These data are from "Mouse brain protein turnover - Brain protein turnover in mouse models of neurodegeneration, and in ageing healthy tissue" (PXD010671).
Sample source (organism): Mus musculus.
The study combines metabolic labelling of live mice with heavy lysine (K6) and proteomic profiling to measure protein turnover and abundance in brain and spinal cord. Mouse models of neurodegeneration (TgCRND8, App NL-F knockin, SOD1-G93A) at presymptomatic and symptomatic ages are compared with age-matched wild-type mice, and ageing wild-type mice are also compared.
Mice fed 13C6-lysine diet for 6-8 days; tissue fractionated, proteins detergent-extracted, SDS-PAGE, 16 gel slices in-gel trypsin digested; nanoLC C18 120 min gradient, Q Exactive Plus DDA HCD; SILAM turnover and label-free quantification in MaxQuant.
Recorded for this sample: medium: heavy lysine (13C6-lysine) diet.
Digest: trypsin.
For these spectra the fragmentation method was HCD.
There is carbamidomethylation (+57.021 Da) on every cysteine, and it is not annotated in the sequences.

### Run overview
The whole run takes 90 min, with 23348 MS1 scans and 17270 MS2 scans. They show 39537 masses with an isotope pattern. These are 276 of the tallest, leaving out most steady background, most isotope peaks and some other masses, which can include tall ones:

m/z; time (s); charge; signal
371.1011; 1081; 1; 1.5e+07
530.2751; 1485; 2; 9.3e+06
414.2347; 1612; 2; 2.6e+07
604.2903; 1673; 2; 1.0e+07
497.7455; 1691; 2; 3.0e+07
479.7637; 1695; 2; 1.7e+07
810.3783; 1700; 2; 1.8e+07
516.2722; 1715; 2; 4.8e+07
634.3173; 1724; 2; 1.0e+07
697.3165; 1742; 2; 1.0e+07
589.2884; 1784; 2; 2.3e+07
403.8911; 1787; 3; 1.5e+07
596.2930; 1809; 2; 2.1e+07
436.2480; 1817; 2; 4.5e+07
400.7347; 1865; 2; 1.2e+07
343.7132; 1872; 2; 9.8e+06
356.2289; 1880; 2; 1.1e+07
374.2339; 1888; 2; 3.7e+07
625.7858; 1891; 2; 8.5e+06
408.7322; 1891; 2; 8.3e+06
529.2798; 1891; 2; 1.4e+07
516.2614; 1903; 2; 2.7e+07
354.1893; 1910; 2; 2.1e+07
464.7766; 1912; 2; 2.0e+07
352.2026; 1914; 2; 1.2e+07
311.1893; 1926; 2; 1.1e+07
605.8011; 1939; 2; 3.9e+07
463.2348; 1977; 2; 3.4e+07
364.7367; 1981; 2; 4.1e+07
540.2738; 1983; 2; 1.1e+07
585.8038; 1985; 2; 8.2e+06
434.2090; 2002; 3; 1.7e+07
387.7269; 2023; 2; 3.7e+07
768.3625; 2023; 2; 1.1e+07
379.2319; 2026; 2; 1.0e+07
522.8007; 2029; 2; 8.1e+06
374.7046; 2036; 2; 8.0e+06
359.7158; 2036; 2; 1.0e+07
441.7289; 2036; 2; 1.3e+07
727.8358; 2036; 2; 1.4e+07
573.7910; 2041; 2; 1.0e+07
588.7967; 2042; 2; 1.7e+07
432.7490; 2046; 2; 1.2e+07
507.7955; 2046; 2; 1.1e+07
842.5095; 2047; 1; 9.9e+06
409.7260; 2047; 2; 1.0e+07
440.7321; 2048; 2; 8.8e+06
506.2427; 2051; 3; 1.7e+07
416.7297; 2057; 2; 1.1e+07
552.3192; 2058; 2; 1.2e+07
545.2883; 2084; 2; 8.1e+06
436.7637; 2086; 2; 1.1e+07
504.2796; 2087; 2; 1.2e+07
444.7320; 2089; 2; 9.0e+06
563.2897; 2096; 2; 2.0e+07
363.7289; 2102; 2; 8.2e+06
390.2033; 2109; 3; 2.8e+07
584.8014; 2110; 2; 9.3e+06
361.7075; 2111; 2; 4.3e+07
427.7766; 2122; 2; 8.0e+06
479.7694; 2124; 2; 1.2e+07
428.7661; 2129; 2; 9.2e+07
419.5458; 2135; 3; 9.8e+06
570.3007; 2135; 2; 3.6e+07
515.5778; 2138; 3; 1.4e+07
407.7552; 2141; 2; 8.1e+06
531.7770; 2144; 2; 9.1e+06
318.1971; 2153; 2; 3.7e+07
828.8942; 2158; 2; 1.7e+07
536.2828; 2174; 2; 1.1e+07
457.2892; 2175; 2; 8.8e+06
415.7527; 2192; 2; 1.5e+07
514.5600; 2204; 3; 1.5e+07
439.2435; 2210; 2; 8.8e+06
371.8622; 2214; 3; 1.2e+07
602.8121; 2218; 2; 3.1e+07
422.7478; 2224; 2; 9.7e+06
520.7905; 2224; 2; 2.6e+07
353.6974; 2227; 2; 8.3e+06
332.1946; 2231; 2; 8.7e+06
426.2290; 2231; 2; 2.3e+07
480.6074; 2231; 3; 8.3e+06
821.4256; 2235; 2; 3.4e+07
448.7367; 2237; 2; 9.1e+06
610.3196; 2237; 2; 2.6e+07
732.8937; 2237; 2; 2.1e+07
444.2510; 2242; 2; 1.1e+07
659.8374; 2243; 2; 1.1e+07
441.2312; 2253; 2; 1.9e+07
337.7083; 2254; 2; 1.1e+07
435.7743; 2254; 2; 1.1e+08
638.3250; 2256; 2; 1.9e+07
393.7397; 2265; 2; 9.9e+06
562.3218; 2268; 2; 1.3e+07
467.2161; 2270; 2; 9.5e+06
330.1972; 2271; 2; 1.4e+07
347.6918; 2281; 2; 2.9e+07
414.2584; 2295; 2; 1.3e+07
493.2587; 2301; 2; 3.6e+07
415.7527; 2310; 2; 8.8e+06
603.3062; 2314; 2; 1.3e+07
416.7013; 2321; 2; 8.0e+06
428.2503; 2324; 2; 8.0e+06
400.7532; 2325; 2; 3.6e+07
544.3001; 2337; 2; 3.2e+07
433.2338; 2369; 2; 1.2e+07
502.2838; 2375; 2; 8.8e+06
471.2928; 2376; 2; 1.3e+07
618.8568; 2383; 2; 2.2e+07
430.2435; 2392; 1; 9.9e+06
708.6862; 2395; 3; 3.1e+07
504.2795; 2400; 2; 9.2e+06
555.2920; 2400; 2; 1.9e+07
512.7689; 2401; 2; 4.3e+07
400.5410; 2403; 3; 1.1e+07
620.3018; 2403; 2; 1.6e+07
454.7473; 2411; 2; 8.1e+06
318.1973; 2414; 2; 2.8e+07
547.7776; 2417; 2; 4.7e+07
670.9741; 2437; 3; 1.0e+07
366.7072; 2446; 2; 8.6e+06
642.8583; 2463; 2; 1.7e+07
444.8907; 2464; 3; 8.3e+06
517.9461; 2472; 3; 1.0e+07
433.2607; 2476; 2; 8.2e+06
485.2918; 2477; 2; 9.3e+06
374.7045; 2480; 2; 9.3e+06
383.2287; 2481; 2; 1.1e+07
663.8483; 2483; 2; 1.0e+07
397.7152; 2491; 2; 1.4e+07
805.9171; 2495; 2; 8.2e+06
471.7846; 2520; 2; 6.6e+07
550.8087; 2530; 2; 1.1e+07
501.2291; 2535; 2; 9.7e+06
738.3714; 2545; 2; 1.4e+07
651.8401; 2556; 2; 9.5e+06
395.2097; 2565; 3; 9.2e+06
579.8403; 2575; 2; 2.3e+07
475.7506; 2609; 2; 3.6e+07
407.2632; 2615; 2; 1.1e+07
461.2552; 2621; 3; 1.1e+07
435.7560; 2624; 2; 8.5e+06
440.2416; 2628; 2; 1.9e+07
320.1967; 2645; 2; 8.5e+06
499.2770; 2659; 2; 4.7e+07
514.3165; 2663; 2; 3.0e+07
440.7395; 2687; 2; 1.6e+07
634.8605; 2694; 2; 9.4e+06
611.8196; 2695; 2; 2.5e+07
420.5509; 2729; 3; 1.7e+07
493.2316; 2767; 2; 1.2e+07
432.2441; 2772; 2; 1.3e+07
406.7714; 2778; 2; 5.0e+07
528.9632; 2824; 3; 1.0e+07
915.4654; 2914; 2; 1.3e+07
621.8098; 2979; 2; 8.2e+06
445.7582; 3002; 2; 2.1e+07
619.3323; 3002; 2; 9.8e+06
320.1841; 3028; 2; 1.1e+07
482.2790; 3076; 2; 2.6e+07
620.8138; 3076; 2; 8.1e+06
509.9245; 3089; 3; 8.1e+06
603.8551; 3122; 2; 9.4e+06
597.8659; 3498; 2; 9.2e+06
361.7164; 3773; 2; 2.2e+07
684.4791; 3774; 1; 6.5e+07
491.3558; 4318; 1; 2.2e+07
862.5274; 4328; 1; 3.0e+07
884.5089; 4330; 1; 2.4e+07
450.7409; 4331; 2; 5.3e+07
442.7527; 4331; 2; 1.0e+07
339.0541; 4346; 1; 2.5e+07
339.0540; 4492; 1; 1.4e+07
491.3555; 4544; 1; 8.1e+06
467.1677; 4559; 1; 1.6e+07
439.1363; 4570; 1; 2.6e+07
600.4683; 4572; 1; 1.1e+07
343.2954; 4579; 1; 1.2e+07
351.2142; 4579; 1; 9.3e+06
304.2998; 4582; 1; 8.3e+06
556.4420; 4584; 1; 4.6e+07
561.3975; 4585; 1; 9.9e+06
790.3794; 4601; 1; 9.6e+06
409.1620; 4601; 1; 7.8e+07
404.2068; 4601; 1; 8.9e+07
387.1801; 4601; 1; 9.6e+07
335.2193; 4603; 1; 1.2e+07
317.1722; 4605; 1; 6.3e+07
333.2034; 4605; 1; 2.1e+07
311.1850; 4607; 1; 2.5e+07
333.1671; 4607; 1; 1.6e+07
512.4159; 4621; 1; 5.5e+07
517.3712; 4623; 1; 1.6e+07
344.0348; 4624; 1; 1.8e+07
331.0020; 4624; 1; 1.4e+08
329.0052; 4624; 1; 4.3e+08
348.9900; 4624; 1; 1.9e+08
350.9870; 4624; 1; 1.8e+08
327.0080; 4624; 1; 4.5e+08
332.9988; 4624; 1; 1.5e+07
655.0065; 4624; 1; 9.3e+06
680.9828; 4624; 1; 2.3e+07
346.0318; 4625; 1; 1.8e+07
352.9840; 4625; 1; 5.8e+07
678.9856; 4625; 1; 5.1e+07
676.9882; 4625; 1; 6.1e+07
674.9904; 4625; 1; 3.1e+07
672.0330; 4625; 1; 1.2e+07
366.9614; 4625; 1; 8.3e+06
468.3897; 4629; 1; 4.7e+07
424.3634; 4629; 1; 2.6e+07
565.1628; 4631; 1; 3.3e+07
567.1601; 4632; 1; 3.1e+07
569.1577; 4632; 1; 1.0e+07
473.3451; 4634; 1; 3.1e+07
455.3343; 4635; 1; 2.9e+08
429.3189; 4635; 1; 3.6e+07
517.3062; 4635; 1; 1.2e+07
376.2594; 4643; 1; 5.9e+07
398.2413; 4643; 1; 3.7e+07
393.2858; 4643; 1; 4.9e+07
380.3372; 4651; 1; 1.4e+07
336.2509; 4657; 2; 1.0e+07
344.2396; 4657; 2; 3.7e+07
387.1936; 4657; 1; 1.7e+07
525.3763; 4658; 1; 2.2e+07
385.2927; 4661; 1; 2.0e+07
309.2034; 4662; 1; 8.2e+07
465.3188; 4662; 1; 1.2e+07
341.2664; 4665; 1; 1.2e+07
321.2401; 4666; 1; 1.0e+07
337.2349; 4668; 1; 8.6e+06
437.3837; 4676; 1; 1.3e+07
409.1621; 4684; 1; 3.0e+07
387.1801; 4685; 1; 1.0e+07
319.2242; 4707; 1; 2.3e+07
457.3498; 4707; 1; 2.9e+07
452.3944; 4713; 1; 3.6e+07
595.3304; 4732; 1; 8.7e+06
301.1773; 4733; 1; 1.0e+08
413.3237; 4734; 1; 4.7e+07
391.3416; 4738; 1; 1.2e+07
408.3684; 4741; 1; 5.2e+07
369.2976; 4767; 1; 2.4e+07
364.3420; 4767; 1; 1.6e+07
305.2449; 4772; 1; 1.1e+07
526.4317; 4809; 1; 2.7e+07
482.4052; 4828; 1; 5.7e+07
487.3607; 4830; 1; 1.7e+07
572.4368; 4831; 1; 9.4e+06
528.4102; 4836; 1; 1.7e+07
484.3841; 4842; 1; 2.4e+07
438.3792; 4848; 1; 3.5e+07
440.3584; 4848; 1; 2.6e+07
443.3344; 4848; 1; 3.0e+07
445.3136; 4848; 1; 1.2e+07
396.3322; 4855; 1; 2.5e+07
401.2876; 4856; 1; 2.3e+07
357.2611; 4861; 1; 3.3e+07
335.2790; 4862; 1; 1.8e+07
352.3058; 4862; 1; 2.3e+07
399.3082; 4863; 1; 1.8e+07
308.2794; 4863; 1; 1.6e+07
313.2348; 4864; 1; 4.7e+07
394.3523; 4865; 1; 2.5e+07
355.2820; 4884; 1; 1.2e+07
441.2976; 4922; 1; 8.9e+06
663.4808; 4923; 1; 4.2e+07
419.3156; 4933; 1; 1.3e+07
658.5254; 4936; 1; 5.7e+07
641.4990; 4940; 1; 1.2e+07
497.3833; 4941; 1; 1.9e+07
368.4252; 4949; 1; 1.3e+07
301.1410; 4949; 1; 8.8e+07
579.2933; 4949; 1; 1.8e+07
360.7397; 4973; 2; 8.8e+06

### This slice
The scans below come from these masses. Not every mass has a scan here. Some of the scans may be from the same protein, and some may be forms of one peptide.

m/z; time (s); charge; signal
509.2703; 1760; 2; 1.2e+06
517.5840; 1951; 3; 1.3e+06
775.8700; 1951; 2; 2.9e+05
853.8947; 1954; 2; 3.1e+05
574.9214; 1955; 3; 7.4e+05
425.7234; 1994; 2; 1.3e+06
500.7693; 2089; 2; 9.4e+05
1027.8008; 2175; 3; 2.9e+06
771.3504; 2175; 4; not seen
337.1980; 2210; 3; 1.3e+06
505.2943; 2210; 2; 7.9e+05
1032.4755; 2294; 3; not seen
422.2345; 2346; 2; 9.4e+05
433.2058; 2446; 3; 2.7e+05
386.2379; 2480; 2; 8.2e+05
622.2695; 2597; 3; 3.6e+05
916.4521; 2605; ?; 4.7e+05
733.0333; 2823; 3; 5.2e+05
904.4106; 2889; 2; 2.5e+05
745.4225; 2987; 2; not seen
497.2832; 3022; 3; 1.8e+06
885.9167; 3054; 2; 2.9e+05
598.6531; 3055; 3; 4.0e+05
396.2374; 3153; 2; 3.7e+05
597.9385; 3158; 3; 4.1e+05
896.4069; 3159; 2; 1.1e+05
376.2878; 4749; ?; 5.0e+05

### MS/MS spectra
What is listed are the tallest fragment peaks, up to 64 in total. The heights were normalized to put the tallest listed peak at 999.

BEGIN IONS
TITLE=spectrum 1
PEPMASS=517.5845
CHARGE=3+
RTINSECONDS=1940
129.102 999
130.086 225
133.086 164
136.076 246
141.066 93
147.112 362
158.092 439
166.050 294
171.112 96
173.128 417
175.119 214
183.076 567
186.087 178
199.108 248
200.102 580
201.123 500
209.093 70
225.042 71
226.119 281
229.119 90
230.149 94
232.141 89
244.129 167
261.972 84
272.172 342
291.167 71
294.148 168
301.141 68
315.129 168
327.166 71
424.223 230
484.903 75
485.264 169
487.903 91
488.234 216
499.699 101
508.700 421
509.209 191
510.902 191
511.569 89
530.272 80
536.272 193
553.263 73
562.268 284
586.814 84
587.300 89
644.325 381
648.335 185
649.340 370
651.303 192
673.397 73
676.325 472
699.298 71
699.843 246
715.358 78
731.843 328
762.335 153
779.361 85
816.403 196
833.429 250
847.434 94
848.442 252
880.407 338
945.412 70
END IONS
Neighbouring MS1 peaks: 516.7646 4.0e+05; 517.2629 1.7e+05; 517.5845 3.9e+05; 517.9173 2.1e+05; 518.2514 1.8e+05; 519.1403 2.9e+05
Peak identities: 147.112 (y1 +K), 294.148 (y2 +M(+15.99)), 536.272 (y4 +EL), 651.303 (y5 +D), 779.361 (y6 +Q), 880.407 (y7 +T), 562.268 (y9²⁺ +DK), 676.325 (y11²⁺ +DL), 200.102 (b2 +AQ), 315.129 (b3 +D), 129.102 (y1-H2O), 130.086 (y1-NH3), 230.149 (y2-CH4SO), 587.300 (y5-CH4SO), 715.358 (y6-CH4SO), 762.335 (y6-NH3), 816.403 (y7-CH4SO), 530.272 (y9-CH4SO²⁺), 553.263 (y9-H2O²⁺), 644.325 (y11-CH4SO²⁺), 731.843 (y12-NH3²⁺), 183.076 (b2-NH3), 327.166 (b6-H2O²⁺)
Peptide call: AQDLDKTQDELM(+15.99)K, probability 99%
Protein: Band 4.1-like protein 3 (Epb41l3, Q9WV92)

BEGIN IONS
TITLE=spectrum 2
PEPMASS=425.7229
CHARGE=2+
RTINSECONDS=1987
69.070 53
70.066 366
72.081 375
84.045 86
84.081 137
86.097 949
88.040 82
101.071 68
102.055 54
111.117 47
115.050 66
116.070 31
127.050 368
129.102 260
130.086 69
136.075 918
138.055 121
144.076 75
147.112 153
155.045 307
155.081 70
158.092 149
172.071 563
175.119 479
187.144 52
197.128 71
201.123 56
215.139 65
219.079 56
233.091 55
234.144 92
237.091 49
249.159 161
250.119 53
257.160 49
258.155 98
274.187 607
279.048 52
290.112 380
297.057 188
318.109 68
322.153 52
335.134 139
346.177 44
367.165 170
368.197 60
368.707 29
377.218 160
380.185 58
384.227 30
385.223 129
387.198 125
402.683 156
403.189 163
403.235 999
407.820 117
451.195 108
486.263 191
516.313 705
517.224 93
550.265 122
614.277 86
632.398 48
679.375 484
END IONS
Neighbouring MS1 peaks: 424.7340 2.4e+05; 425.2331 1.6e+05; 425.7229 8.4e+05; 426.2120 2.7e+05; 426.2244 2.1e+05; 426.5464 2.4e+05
Peak identities: 175.119 (y1 +R), 274.187 (y2 +V), 516.313 (y4 +IE), 679.375 (y5 +Y), 172.071 (b2 +GN), 335.134 (b3 +Y), 158.092 (y1-NH3), 257.160 (y2-NH3), 385.223 (y3-H2O), 155.045 (b2-NH3), 318.109 (b3-NH3), 144.076 (a2), 72.081 (imm. V), 84.045 (imm. E-H2O), 86.097 (imm. L/I), 102.055 (imm. E), 136.075 (imm. Y)
Peptide call: GNYIEVR, probability 98%
Protein: Protein phosphatase 1 regulatory subunit 29 (Elfn2, Q68FM6) (or a close relative)

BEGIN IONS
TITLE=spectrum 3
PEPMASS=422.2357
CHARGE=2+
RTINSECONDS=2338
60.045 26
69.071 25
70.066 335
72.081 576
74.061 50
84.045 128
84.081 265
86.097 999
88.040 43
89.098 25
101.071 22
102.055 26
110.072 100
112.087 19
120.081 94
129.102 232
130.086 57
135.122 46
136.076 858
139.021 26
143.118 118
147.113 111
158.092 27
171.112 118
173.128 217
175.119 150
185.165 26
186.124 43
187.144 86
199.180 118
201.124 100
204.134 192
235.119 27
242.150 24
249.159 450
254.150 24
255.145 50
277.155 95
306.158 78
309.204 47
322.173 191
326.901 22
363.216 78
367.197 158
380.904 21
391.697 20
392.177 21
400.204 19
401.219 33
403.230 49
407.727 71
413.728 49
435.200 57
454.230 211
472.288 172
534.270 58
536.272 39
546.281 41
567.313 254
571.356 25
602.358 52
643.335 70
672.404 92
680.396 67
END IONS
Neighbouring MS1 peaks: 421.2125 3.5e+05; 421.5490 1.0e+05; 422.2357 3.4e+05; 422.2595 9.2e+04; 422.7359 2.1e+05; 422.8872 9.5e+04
Peak identities: 147.113 (y1 +K), 204.134 (y2 +G), 367.197 (y3 +Y), 454.230 (y4 +S), 567.313 (y5 +I), 680.396 (y6 +L), 277.155 (b2 +YL), 129.102 (y1-H2O), 130.086 (y1-NH3), 186.124 (y2-H2O), 249.159 (a2), 173.128 (int. IS-CO), 201.124 (int. IS), 60.045 (imm. S), 84.081 (imm. K-NH3), 86.097 (imm. L/I), 136.076 (imm. Y)
Peptide call: YLISYGK, probability 99%
Protein: Inactive phospholipase C-like protein 2 (Plcl2, Q8K394)

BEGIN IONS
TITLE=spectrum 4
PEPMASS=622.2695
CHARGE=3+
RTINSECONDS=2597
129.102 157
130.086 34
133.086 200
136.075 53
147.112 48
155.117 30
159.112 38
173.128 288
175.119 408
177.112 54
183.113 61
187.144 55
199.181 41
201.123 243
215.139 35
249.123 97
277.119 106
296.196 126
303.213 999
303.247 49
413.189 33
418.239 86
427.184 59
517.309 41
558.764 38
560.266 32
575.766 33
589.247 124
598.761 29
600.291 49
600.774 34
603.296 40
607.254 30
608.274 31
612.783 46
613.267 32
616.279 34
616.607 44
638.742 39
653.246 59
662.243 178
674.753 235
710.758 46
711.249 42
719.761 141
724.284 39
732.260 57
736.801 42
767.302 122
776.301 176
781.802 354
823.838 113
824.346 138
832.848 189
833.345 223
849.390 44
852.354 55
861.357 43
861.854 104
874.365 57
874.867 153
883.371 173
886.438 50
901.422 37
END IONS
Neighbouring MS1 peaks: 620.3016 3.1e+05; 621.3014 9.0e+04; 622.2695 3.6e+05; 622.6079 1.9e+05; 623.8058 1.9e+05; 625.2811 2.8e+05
Peak identities: 175.119 (y1 +R), 303.213 (y2 +K), 418.239 (y3 +D), 517.309 (y4 +V), 849.390 (y7 +GCD), 662.243 (y11²⁺), 719.761 (y12²⁺ +D), 776.301 (y13²⁺ +L), 832.848 (y14²⁺ +L), 883.371 (y15²⁺ +T), 589.247 (y15³⁺), 201.123 (b2 +VT), 653.246 (y11-H2O²⁺), 710.758 (y12-H2O²⁺), 711.249 (y12-NH3²⁺), 767.302 (y13-H2O²⁺), 823.838 (y14-H2O²⁺), 874.365 (y15-H2O²⁺), 874.867 (y15-NH3²⁺), 183.113 (b2-H2O), 296.196 (b3-H2O), 173.128 (a2), 187.144 (int. TL-CO), 215.139 (int. TL), 136.075 (imm. Y), 824.346 (y14-H2O²⁺+i), 833.345 (y14²⁺+i)
Peptide call: VTLLDGSEYGCDVDKR plus a calcium ion in place of two protons (+37.947 Da), site not determined, probability 90%
Protein: Band 4.1-like protein 3 (Epb41l3, Q9WV92)

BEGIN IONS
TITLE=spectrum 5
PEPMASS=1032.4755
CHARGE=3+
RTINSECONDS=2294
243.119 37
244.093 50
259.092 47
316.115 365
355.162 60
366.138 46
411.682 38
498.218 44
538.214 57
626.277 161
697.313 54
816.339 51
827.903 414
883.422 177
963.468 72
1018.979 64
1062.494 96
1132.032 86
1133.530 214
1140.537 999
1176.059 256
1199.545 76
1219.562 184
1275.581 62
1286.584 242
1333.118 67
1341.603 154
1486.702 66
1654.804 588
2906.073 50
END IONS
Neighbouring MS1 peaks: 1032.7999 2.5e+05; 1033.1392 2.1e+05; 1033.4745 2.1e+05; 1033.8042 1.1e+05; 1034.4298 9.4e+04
Peak identities: 1062.494 (y9), 1199.545 (y10 +H), 1286.584 (y11 +S), 1486.702 (y13 +TV), 1654.804 (y15 +PA), 827.903 (y15²⁺), 963.468 (y17²⁺ +E(+14.02)Q), 1140.537 (y20²⁺ +PEQ), 1176.059 (y21²⁺ +A), 1219.562 (y22²⁺ +S), 316.115 (b3 +GEE), 816.339 (b8), 883.422 (y16-NH3²⁺), 1018.979 (y18-NH3²⁺), 1132.032 (y20-NH3²⁺), 244.093 (int. DQ), 259.092 (int. EE), 355.162 (int. PEQ), 498.218 (int. PEQE(+14.02)), 626.277 (int. PEQE(+14.02)Q)
Peptide call: GEEVDQSAPEQE(+14.02)QPATVSHEEEQASTIR, probability 30%; GEEVDQSAPE(+14.02)QEQPATVSHEEEQASTIR, probability 10%
Localization is not certain.
Protein: Band 4.1-like protein 3 (Epb41l3, Q9WV92), if the peptide is right

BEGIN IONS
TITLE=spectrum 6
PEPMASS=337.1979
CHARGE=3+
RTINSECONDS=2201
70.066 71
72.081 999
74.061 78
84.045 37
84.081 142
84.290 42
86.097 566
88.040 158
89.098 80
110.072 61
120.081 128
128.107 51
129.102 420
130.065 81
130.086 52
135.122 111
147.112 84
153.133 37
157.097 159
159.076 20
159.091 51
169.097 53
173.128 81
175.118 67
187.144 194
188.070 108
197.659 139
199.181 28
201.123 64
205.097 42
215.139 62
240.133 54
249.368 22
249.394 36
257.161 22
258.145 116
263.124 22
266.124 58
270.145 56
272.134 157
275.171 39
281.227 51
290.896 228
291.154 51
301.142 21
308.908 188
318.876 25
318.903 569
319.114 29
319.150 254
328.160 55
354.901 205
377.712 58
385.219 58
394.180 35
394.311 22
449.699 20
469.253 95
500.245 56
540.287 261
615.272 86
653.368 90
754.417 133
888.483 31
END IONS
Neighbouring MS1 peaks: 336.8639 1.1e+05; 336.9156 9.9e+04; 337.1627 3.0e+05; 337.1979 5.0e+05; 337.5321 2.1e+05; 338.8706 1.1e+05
Peak identities: 147.112 (y1 +K), 74.061 (y1²⁺), 275.171 (y2 +Q), 469.253 (y4 +GH), 540.287 (y5 +A), 653.368 (y6 +L), 754.417 (y7 +T), 377.712 (y7²⁺), 157.097 (b2 +VG), 130.086 (y1-NH3), 257.161 (y2-H2O), 258.145 (y2-NH3), 129.102 (a2), 173.128 (int. VT-CO), 187.144 (int. TL-CO), 201.123 (int. VT), 215.139 (int. TL), 266.124 (int. HQ), 394.180 (int. AGHQ), 72.081 (imm. V), 84.045 (imm. Q-NH3), 84.081 (imm. K-NH3), 86.097 (imm. L/I), 110.072 (imm. H)
Peptide call: VGVTLAGHQK, probability 99%
Protein: Ephrin type-B receptor 2 (Ephb2, P54763)

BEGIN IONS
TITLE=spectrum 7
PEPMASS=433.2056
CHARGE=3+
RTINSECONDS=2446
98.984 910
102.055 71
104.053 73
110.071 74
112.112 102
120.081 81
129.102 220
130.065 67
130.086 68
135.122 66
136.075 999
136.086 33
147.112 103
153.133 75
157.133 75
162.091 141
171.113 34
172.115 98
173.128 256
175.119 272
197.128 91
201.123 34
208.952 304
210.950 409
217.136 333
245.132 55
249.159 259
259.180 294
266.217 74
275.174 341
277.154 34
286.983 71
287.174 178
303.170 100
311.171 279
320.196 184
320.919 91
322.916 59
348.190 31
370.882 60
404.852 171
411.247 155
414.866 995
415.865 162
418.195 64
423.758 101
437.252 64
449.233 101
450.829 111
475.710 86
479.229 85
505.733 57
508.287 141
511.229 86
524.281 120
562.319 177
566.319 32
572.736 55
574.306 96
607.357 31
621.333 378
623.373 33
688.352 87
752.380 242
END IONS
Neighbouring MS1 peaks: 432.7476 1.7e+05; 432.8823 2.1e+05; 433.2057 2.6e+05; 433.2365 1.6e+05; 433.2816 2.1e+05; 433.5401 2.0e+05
Peak identities: 175.119 (y1 +R), 411.247 (y3 +VH), 574.306 (y4 +Y), 688.352 (y5 +N), 418.195 (y6²⁺ +M(+15.99)), 475.710 (y7²⁺ +D), 511.229 (y8²⁺ +A), 277.154 (b2 +YL), 348.190 (b3 +A), 479.229 (y8-CH4SO²⁺), 249.159 (a2), 320.196 (a3), 104.053 (imm. M), 110.071 (imm. H), 136.075 (imm. Y)
Peptide call: YLADM(+15.99)NYVHR, probability 99%
Protein: Ephrin type-B receptor 2 (Ephb2, P54763)

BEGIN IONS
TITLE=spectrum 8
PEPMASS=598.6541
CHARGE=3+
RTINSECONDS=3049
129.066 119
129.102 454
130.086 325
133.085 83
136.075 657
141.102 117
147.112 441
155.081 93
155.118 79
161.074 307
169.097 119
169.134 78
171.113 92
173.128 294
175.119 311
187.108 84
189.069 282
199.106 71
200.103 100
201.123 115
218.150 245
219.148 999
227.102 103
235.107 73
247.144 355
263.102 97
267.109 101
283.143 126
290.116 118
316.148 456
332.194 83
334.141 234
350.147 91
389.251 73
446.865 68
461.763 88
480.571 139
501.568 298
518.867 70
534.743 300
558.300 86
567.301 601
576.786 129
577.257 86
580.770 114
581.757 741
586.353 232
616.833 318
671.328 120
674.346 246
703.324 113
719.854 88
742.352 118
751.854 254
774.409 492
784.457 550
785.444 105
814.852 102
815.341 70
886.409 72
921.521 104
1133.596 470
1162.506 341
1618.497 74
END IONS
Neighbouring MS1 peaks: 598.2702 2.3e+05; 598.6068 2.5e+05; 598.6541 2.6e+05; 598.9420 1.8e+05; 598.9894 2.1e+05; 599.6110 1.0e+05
Peak identities: 147.112 (y1 +K), 218.150 (y2 +A), 586.353 (y6), 784.457 (y8 +PT), 921.521 (y9 +H), 1133.596 (y11 +PD), 567.301 (y11²⁺), 616.833 (y12²⁺ +V), 674.346 (y13²⁺ +D), 774.409 (y15²⁺ +SL), 247.144 (b2 +VF), 129.102 (y1-H2O), 130.086 (y1-NH3), 201.123 (y2-NH3), 558.300 (y11-H2O²⁺), 219.148 (a2), 316.148 (int. SLD), 350.147 (int. PDH)
Peptide call: VFSLDVPDHPTPTGLAK, probability 99%
Protein: Protein phosphatase 1 regulatory subunit 29 (Elfn2, Q68FM6)

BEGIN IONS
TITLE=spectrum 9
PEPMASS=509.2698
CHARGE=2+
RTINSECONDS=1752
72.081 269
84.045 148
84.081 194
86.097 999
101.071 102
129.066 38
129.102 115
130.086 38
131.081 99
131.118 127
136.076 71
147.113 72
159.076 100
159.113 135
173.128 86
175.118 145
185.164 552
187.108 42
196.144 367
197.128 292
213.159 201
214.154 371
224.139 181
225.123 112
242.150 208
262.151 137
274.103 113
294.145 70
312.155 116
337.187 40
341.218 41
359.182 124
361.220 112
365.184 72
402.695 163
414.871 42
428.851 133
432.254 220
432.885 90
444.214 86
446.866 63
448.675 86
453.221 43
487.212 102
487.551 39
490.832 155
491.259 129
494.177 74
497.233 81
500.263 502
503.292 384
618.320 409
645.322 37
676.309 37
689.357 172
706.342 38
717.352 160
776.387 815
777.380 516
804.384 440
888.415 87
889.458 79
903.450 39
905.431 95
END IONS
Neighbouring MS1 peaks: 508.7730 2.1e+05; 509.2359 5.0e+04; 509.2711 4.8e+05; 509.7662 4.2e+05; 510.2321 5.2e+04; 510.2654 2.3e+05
Peak identities: 175.118 (y1 +R), 262.151 (y2 +S), 361.220 (y3 +V), 432.254 (y4 +A), 503.292 (y5 +A), 618.320 (y6 +D), 689.357 (y7 +A), 776.387 (y8 +S), 242.150 (b2 +QL), 224.139 (b2-H2O), 225.123 (b2-NH3), 312.155 (b3-NH3), 497.233 (b5-H2O), 101.071 (a1), 214.154 (a2), 500.263 (precursor-H2O²⁺), 131.081 (int. SA-CO), 159.076 (int. SA), 159.113 (int. VS-CO), 187.108 (int. VS), 274.103 (int. SAD), 72.081 (imm. V), 84.045 (imm. Q-NH3), 86.097 (imm. L/I)
Peptide call: QLSADAAVSR, probability 99%
Protein: Protein phosphatase 1 regulatory subunit 29 (Elfn2, Q68FM6)

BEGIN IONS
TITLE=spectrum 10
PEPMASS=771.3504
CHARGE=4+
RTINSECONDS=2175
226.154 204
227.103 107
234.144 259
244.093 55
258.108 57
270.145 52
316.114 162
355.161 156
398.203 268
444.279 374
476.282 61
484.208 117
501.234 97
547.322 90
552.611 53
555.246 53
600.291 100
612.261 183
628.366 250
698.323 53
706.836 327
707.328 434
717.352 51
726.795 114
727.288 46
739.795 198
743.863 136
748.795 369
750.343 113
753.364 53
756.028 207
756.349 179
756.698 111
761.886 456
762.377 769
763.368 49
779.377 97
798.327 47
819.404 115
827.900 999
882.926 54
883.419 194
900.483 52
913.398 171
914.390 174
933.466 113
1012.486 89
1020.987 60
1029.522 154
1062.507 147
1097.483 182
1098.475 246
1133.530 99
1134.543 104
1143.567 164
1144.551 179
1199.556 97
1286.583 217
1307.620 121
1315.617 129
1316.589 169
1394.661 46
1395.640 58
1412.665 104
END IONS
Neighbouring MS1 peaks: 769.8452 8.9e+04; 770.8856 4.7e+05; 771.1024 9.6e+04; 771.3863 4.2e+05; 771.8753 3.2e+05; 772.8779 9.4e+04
Peak identities: 476.282 (y4), 547.322 (y5 +A), 933.466 (y8 +EEQ), 1062.507 (y9 +E), 1199.556 (y10 +H), 600.291 (y10²⁺), 1286.583 (y11 +S), 743.863 (y13²⁺ +TV), 779.377 (y14²⁺ +A), 827.900 (y15²⁺ +P), 1133.530 (y20²⁺), 756.028 (y20³⁺), 316.114 (b3 +GEE), 913.398 (b9), 819.404 (y15-NH3²⁺), 882.926 (y16-H2O²⁺), 883.419 (y16-NH3²⁺), 727.288 (b7-H2O), 798.327 (b8-H2O), 270.145 (int. PAT), 355.161 (int. PEQ), 398.203 (int. QPAT), 612.261 (int. PEQEQ)
Peptide call: GEEVDQSAPEQEQPATVSHEEEQASTIR at M+1, probability 80%; GEEVDQSAPEQ(+0.98)EQPATVSHEEEQASTIR, probability 5%
Protein: Band 4.1-like protein 3 (Epb41l3, Q9WV92)

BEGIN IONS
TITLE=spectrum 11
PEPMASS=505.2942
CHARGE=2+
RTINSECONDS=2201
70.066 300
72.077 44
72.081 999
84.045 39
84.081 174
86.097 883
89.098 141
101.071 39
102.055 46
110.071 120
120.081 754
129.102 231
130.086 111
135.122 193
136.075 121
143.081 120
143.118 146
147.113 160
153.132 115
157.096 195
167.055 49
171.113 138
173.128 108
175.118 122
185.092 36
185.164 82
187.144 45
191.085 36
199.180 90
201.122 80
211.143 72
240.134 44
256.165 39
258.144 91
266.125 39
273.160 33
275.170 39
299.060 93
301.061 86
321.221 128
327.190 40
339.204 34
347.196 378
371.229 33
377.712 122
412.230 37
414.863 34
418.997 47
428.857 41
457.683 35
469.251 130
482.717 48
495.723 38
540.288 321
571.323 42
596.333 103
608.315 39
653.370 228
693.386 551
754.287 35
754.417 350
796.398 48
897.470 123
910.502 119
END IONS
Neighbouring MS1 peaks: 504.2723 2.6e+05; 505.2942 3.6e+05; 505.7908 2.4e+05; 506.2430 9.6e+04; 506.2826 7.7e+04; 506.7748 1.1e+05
Same neutral mass as scan 6, in a different charge state and at about the same time. Recurring here: that scan's b2, y1, y2, y4, y5, y6, y7 and y7²⁺.
Peak identities: 147.113 (y1 +K), 275.170 (y2 +Q), 412.230 (y3 +H), 469.251 (y4 +G), 540.288 (y5 +A), 653.370 (y6 +L), 327.190 (y6²⁺), 754.417 (y7 +T), 377.712 (y7²⁺), 910.502 (y9 +GV), 157.096 (b2 +VG), 256.165 (b3 +V), 130.086 (y1-NH3), 258.144 (y2-NH3), 339.204 (b4-H2O), 129.102 (a2), 173.128 (int. VT-CO), 201.122 (int. VT), 266.125 (int. HQ), 371.229 (int. GVTL), 72.081 (imm. V), 84.045 (imm. Q-NH3), 84.081 (imm. K-NH3), 86.097 (imm. L/I), 101.071 (imm. Q), 110.071 (imm. H)
Peptide call: VGVTLAGHQK, probability 99%
Protein: Ephrin type-B receptor 2 (Ephb2, P54763)

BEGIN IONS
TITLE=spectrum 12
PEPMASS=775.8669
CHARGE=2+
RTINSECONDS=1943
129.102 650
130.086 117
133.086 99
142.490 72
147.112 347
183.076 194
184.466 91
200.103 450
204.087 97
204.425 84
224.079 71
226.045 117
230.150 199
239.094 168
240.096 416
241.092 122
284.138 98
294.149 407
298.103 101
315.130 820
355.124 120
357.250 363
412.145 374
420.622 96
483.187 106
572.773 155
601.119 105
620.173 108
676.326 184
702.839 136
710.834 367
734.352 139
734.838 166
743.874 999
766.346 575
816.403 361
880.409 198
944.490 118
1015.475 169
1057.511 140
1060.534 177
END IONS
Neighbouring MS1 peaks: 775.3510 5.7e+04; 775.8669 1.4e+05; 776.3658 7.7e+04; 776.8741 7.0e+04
Same neutral mass as scan 1, in a different charge state and at about the same time. The peaks in common include that scan's b2, b3, y1, y2, y7 and y11²⁺.
Peak identities: 147.112 (y1 +K), 294.149 (y2 +M(+15.99)), 880.409 (y7), 676.326 (y11²⁺), 200.103 (b2 +AQ), 315.130 (b3 +D), 1015.475 (b9), 129.102 (y1-H2O), 130.086 (y1-NH3), 230.150 (y2-CH4SO), 183.076 (b2-NH3), 298.103 (b3-NH3), 743.874 (precursor-CH4SO²⁺)
Peptide call: AQDLDKTQDELM(+15.99)K, probability 99%
Protein: Band 4.1-like protein 3 (Epb41l3, Q9WV92)

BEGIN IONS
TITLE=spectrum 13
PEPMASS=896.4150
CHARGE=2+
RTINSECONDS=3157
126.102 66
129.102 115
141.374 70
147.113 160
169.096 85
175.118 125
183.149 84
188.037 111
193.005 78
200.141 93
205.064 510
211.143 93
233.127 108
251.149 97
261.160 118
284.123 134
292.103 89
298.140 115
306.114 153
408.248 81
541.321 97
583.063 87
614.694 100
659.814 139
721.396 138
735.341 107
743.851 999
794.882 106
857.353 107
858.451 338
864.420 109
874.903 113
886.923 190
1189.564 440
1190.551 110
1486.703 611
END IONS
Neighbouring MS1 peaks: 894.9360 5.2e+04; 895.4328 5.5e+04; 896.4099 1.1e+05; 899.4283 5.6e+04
Peak identities: 147.113 (y1 +K), 721.396 (y6), 858.451 (y7 +H), 1189.564 (y10 +AEM), 659.814 (y11²⁺ +E), 1486.703 (y13 +PA), 743.851 (y13²⁺), 205.064 (b2 +GM(+15.99)), 306.114 (b3 +T), 129.102 (y1-H2O), 200.141 (y2-H2O), 735.341 (y13-NH3²⁺), 169.096 (int. PA), 261.160 (int. FL), 298.140 (int. PAE)
Peptide call: GM(+15.99)TPAEAEMHFLENAK, probability 90%
Protein: Band 4.1-like protein 3 (Epb41l3, Q9WV92)

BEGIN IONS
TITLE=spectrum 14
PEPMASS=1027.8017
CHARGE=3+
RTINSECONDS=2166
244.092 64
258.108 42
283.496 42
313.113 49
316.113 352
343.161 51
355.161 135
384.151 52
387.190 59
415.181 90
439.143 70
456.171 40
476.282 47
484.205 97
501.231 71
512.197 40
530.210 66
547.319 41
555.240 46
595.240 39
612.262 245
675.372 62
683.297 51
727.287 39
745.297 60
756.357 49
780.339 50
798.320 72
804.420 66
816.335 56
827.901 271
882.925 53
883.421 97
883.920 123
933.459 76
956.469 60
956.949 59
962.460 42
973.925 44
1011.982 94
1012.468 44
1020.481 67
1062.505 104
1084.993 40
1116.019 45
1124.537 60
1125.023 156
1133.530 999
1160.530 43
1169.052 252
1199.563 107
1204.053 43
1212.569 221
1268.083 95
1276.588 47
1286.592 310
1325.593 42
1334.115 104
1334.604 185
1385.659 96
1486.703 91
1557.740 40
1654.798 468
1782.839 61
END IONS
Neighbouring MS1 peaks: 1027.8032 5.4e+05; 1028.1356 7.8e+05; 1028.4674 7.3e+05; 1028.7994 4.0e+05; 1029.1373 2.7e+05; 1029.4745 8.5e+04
Peak identities: 476.282 (y4), 547.319 (y5 +A), 675.372 (y6 +Q), 804.420 (y7 +E), 933.459 (y8 +E), 1062.505 (y9 +E), 1199.563 (y10 +H), 1286.592 (y11 +S), 1385.659 (y12 +V), 1486.703 (y13 +T), 1557.740 (y14 +A), 1654.798 (y15 +P), 827.901 (y15²⁺), 1782.839 (y16 +Q), 1020.481 (y18²⁺ +QE), 1084.993 (y19²⁺ +E), 1133.530 (y20²⁺ +P), 1169.052 (y21²⁺ +A), 1212.569 (y22²⁺ +S), 1276.588 (y23²⁺ +Q), 1334.115 (y24²⁺ +D), 316.113 (b3 +GEE), 415.181 (b4 +V), 530.210 (b5 +D), 745.297 (b7 +QS), 816.335 (b8 +A), 882.925 (y16-H2O²⁺), 883.421 (y16-NH3²⁺), 1011.982 (y18-NH3²⁺), 1124.537 (y20-H2O²⁺), 1125.023 (y20-NH3²⁺), 1160.530 (y21-NH3²⁺), 1204.053 (y22-NH3²⁺), 1268.083 (y23-NH3²⁺), 1325.593 (y24-NH3²⁺), 512.197 (b5-H2O), 727.287 (b7-H2O), 798.320 (b8-H2O), 244.092 (int. DQ), 258.108 (int. EQ), 343.161 (int. VDQ), 355.161 (int. PEQ), 484.205 (int. PEQE), 612.262 (int. PEQEQ), 883.920 (y16-NH3²⁺+i)
Peptide call: GEEVDQSAPEQEQPATVSHEEEQASTIR, probability 99%
Protein: Band 4.1-like protein 3 (Epb41l3, Q9WV92)

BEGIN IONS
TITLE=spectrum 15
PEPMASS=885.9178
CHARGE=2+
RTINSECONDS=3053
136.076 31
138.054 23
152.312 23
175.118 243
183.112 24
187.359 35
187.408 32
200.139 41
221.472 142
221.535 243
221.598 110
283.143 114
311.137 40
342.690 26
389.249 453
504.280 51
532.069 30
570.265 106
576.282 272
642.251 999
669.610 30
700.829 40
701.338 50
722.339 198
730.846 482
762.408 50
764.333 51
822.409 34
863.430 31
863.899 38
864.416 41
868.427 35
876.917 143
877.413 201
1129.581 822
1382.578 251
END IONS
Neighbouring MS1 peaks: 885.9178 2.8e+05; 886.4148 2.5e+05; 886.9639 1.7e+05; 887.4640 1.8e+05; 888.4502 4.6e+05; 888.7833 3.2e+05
Peak identities: 175.118 (y1 +R), 389.249 (y3 +IT), 504.280 (y4 +D), 1129.581 (y10), 730.846 (y13²⁺ +PPD(+21.98)), 311.137 (b2 +FY), 642.251 (b5 +PPD(+21.98)), 1382.578 (b12), 722.339 (y13-NH3²⁺), 283.143 (a2), 876.917 (precursor-H2O²⁺), 136.076 (imm. Y), 877.413 (precursor-H2O²⁺+i)
Peptide call: FYPPDPAQLSEDITR, carrying a sodium ion in place of a proton (+21.982 Da) at an undetermined site, probability 40%
Protein: Band 4.1-like protein 3 (Epb41l3, Q9WV92), if the peptide is right

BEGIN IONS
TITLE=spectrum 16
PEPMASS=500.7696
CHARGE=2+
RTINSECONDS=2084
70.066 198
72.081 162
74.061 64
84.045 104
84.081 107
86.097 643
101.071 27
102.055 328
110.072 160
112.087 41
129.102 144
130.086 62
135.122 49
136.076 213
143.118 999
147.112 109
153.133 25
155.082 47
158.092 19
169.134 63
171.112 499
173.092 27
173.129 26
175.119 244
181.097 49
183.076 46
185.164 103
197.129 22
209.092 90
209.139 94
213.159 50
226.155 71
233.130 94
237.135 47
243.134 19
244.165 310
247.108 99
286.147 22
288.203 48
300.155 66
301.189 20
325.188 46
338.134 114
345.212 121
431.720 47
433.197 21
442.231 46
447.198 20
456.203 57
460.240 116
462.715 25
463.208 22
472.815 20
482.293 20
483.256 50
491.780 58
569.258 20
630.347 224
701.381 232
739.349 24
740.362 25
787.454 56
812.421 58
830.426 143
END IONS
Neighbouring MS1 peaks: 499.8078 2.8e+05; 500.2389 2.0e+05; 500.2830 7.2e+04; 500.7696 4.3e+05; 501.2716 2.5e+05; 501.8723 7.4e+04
Peak identities: 147.112 (y1 +K), 244.165 (y2 +P), 345.212 (y3 +T), 460.240 (y4 +D), 630.347 (y6 +GL), 701.381 (y7 +A), 830.426 (y8 +E), 171.112 (b2 +GL), 300.155 (b3 +E), 129.102 (y1-H2O), 130.086 (y1-NH3), 226.155 (y2-H2O), 442.231 (y4-H2O), 812.421 (y8-H2O), 143.118 (a2), 243.134 (int. LE), 70.066 (imm. P), 74.061 (imm. T), 84.045 (imm. E-H2O), 84.081 (imm. K-NH3), 86.097 (imm. L/I), 102.055 (imm. E)
Peptide call: GLEAGLDTPK, probability 99%
Protein: Protein phosphatase 1 regulatory subunit 29 (Elfn2, Q68FM6)

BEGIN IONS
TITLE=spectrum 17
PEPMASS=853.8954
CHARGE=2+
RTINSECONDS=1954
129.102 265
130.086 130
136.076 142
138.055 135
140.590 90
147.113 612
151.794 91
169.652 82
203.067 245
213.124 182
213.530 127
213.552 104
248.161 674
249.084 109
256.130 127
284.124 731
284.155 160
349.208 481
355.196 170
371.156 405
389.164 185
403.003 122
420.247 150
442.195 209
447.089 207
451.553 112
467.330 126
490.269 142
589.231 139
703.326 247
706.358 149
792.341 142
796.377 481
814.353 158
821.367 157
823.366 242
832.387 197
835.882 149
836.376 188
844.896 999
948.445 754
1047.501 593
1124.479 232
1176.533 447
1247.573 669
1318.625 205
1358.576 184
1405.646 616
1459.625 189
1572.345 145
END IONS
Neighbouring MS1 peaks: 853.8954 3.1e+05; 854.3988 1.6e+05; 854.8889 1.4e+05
Peak identities: no ion series assigned
Peptide call: no confident match

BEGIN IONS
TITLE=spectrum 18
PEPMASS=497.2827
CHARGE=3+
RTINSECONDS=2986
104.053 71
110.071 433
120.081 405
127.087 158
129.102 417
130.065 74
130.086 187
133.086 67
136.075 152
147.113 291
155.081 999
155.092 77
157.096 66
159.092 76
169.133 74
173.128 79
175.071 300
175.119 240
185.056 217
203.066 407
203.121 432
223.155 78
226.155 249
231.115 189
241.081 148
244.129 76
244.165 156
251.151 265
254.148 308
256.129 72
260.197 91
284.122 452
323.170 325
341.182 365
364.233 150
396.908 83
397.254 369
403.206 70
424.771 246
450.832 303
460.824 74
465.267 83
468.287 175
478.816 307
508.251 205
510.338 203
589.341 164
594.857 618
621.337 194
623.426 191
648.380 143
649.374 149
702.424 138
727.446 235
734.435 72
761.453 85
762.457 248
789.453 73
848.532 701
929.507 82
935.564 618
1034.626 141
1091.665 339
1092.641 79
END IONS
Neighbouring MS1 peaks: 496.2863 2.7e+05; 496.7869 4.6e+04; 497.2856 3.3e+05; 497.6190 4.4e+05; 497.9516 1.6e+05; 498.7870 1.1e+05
Peak identities: 147.113 (y1 +K), 260.197 (y2 +I), 397.254 (y3 +H), 510.338 (y4 +L), 623.426 (y5 +L), 848.532 (y7 +PQ), 424.771 (y7²⁺), 935.564 (y8 +S), 468.287 (y8²⁺), 1034.626 (y9 +V), 1091.665 (y10 +G), 594.857 (y11²⁺ +P), 396.908 (y11³⁺), 203.066 (b2 +DS), 129.102 (y1-H2O), 130.086 (y1-NH3), 185.056 (b2-H2O), 284.122 (b3-H2O), 175.071 (a2), 127.087 (int. PG-CO), 155.081 (int. PG), 157.096 (int. GV), 223.155 (int. LH-CO), 244.129 (int. GVS), 251.151 (int. LH), 254.148 (int. VPG), 341.182 (int. SVPG), 364.233 (int. LLH), 589.341 (int. PQLLH), 702.424 (int. PQLLHI), 110.071 (imm. H)
Peptide call: DSVPGVSPQLLHIK, probability 99%
Protein: Inactive phospholipase C-like protein 2 (Plcl2, Q8K394)

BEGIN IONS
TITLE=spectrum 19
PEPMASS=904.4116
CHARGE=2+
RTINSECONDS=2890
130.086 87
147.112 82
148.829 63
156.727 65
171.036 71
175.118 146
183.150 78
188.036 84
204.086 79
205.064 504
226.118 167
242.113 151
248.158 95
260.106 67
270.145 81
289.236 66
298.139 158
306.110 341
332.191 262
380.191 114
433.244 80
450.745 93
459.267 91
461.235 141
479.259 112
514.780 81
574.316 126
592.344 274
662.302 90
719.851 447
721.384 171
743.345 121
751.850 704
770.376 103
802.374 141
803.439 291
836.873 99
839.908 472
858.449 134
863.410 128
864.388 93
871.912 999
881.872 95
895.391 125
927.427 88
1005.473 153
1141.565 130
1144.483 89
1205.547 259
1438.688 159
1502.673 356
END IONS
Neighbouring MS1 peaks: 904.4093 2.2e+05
Against scan 13, the neutral mass is about 15.99 Da heavier. Shared peaks include that scan's b2, b3, y1, y6 and y7. Moved by the same mass, divided by the ion's charge: scan 13's y10 to 1205.547, y13 to 1502.673, y13²⁺ to 751.850.
Peak identities: 147.112 (y1 +K), 332.191 (y3 +NA), 461.235 (y4 +E), 574.316 (y5 +L), 721.384 (y6 +F), 858.449 (y7 +H), 1005.473 (y8 +M(+15.99)), 1205.547 (y10 +AE), 1502.673 (y13 +PAE), 751.850 (y13²⁺), 802.374 (y14²⁺ +T), 205.064 (b2 +GM(+15.99)), 306.110 (b3 +T), 130.086 (y1-NH3), 1141.565 (y10-CH4SO), 1438.688 (y13-CH4SO), 719.851 (y13-CH4SO²⁺), 743.345 (y13-NH3²⁺), 770.376 (y14-CH4SO²⁺), 242.113 (b3-CH4SO), 895.391 (precursor-H2O²⁺), 270.145 (int. TPA), 298.139 (int. PAE)
Peptide call: GM(+15.99)TPAEAEM(+15.99)HFLENAK, probability 90%
Protein: Band 4.1-like protein 3 (Epb41l3, Q9WV92)

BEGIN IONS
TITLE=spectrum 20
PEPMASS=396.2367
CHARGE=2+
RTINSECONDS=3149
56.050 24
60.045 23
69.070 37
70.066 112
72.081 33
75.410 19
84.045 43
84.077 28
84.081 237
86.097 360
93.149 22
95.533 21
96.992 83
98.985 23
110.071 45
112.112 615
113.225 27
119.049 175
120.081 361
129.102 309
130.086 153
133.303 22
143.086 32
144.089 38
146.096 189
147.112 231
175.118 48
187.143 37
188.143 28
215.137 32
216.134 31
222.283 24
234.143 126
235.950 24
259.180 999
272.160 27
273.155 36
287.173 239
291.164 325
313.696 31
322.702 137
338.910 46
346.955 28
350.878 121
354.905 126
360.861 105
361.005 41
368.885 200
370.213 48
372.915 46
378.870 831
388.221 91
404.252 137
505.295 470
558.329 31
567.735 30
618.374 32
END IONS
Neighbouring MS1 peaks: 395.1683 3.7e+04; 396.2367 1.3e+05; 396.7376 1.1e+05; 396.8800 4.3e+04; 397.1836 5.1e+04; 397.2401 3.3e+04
Peak identities: 147.112 (y1 +K), 234.143 (y2 +S), 291.164 (y3 +G), 404.252 (y4 +L), 505.295 (y5 +T), 618.374 (y6 +L), 287.173 (b2 +(+26.02)-FL), 388.221 (b3 +T), 558.329 (b5 +LG), 129.102 (y1-H2O), 130.086 (y1-NH3), 216.134 (y2-H2O), 273.155 (y3-H2O), 370.213 (b3-H2O), 146.096 (a1), 259.180 (a2), 187.143 (int. LT-CO), 215.137 (int. LT), 272.160 (int. TLG), 60.045 (imm. S), 84.081 (imm. K-NH3), 86.097 (imm. L/I), 120.081 (imm. F)
Peptide call: (+26.02)-FLTLGSK, probability 85%
Protein: Band 4.1-like protein 3 (Epb41l3, Q9WV92) (or a close relative)

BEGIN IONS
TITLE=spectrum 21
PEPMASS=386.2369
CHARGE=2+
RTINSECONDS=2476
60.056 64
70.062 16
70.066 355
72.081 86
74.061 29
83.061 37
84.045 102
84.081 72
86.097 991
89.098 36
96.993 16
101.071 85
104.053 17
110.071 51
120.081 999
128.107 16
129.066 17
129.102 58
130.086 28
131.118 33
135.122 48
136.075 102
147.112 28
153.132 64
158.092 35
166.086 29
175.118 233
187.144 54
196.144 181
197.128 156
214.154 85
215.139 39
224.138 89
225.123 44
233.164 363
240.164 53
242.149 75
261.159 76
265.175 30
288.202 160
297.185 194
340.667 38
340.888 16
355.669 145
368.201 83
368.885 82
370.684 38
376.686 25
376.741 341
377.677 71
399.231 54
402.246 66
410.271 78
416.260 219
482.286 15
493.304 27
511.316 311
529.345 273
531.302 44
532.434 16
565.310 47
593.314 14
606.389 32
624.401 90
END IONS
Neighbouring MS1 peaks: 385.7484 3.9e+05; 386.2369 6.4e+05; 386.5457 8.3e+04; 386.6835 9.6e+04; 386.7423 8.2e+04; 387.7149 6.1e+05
Peak identities: 153.132 (y1 +K(+6.02)), 240.164 (y2 +S), 297.185 (y3 +G), 410.271 (y4 +L), 511.316 (y5 +T), 624.401 (y6 +L), 261.159 (b2 +FL), 135.122 (y1-H2O), 493.304 (y5-H2O), 606.389 (y6-H2O), 233.164 (a2), 187.144 (int. LT-CO), 197.128 (int. LT-H2O), 215.139 (int. LT), 74.061 (imm. T), 86.097 (imm. L/I), 120.081 (imm. F)
Peptide call: FLTLGSK(+6.02), probability 99%
Protein: Band 4.1-like protein 3 (Epb41l3, Q9WV92) (or a close relative)

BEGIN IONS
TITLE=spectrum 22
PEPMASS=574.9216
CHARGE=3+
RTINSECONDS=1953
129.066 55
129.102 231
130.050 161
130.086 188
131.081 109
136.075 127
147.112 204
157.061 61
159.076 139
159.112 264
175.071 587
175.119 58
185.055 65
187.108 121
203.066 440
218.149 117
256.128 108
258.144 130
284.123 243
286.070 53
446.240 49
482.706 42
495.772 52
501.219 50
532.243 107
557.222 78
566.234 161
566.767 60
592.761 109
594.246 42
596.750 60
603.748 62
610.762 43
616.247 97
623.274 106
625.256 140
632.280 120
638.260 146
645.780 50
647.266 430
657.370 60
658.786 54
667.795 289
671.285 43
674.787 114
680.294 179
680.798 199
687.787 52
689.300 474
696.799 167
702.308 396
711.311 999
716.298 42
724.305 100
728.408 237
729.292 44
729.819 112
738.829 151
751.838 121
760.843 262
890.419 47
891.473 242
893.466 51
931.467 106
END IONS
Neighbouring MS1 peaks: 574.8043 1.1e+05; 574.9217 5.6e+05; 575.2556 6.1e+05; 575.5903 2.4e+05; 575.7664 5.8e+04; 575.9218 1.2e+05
Peak identities: no ion series assigned
Peptide call: unassigned

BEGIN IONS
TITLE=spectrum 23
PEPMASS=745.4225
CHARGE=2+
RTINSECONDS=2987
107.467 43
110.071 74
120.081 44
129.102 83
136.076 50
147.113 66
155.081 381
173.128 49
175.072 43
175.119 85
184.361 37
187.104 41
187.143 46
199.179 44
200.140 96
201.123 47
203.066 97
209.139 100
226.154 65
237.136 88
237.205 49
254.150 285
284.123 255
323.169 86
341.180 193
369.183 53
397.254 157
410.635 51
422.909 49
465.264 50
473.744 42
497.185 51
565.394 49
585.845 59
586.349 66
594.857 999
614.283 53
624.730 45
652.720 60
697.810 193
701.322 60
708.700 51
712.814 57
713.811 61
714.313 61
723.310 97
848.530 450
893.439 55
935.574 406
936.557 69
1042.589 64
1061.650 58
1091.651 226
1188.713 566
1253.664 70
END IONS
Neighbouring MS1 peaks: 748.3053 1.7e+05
Same neutral mass as scan 18, at another charge and at about the same time. Shared peaks include scan 18's b2, y1, y3, y7, y8, y10 and y11²⁺.
Peak identities: 147.113 (y1 +K), 397.254 (y3 +HI), 848.530 (y7), 935.574 (y8 +S), 1091.651 (y10 +GV), 1188.713 (y11 +P), 594.857 (y11²⁺), 203.066 (b2 +DS), 129.102 (y1-H2O), 585.845 (y11-H2O²⁺), 586.349 (y11-NH3²⁺), 284.123 (b3-H2O), 175.072 (a2), 155.081 (int. PG), 254.150 (int. VPG), 341.180 (int. SVPG), 110.071 (imm. H)
Peptide call: DSVPGVSPQLLHIK, probability 99%
Protein: Inactive phospholipase C-like protein 2 (Plcl2, Q8K394)

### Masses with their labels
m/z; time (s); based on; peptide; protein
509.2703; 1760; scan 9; QLSADAAVSR; Elfn2
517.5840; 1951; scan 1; AQDLDKTQDELM(+15.99)K; Epb41l3
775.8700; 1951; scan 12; AQDLDKTQDELM(+15.99)K; Epb41l3
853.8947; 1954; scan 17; unknown; -
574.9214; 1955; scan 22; unknown; -
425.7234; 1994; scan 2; GNYIEVR; Elfn2 (or a close relative)
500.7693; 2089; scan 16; GLEAGLDTPK; Elfn2
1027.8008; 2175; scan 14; GEEVDQSAPEQEQPATVSHEEEQASTIR; Epb41l3
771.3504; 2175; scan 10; GEEVDQSAPEQEQPATVSHEEEQASTIR at M+1 (modification uncertain); Epb41l3
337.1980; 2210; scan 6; VGVTLAGHQK; Ephb2
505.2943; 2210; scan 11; VGVTLAGHQK; Ephb2
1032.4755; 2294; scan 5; GEEVDQSAPEQE(+14.02)QPATVSHEEEQASTIR (only a guess); Epb41l3, if the peptide is right
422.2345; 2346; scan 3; YLISYGK; Plcl2
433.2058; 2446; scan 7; YLADM(+15.99)NYVHR; Ephb2
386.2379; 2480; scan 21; FLTLGSK(+6.02); Epb41l3 (or a close relative)
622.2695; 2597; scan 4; VTLLDGSEYGCDVDKR with a calcium ion in place of two protons (+37.947 Da); the site is not settled; Epb41l3
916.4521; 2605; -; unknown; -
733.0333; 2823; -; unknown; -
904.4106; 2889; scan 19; GM(+15.99)TPAEAEM(+15.99)HFLENAK; Epb41l3
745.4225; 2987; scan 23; DSVPGVSPQLLHIK; Plcl2
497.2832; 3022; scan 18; DSVPGVSPQLLHIK; Plcl2
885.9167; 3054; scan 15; FYPPDPAQLSEDITR plus a sodium ion in place of a proton (+21.982 Da), site not determined (only a guess); Epb41l3, if the peptide is right
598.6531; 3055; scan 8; VFSLDVPDHPTPTGLAK; Elfn2
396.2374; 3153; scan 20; (+26.02)-FLTLGSK; Epb41l3 (or a close relative)
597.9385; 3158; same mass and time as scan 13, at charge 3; GM(+15.99)TPAEAEMHFLENAK; Epb41l3
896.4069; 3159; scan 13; GM(+15.99)TPAEAEMHFLENAK; Epb41l3
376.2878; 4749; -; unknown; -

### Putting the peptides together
- Scans 1, 4, 10, 12, 13, 14, 19, 20 and 21: 5 peptides of Band 4.1-like protein 3 (Epb41l3, Q9WV92). These scans cover residues 122-137, 284-299, 407-413, 557-569 and 750-777 of its 929 residues. 1 of the peptides could also come from a close relative. Scans 5 and 15 may belong here too.
- Scans 2, 8, 9 and 16: 4 peptides of Protein phosphatase 1 regulatory subunit 29 (Elfn2, Q68FM6). These scans cover residues 486-495, 500-506, 620-629 and 645-661 of its 823 residues. 1 of the peptides could also come from a close relative.
- Scans 3, 18 and 23: 2 peptides of Inactive phospholipase C-like protein 2 (Plcl2, Q8K394). These scans cover residues 249-255 and 747-760 of its 1128 residues.
- Scans 6, 7 and 11: 2 peptides of Ephrin type-B receptor 2 (Ephb2, P54763). These scans cover residues 736-745 and 956-965 of its 986 residues.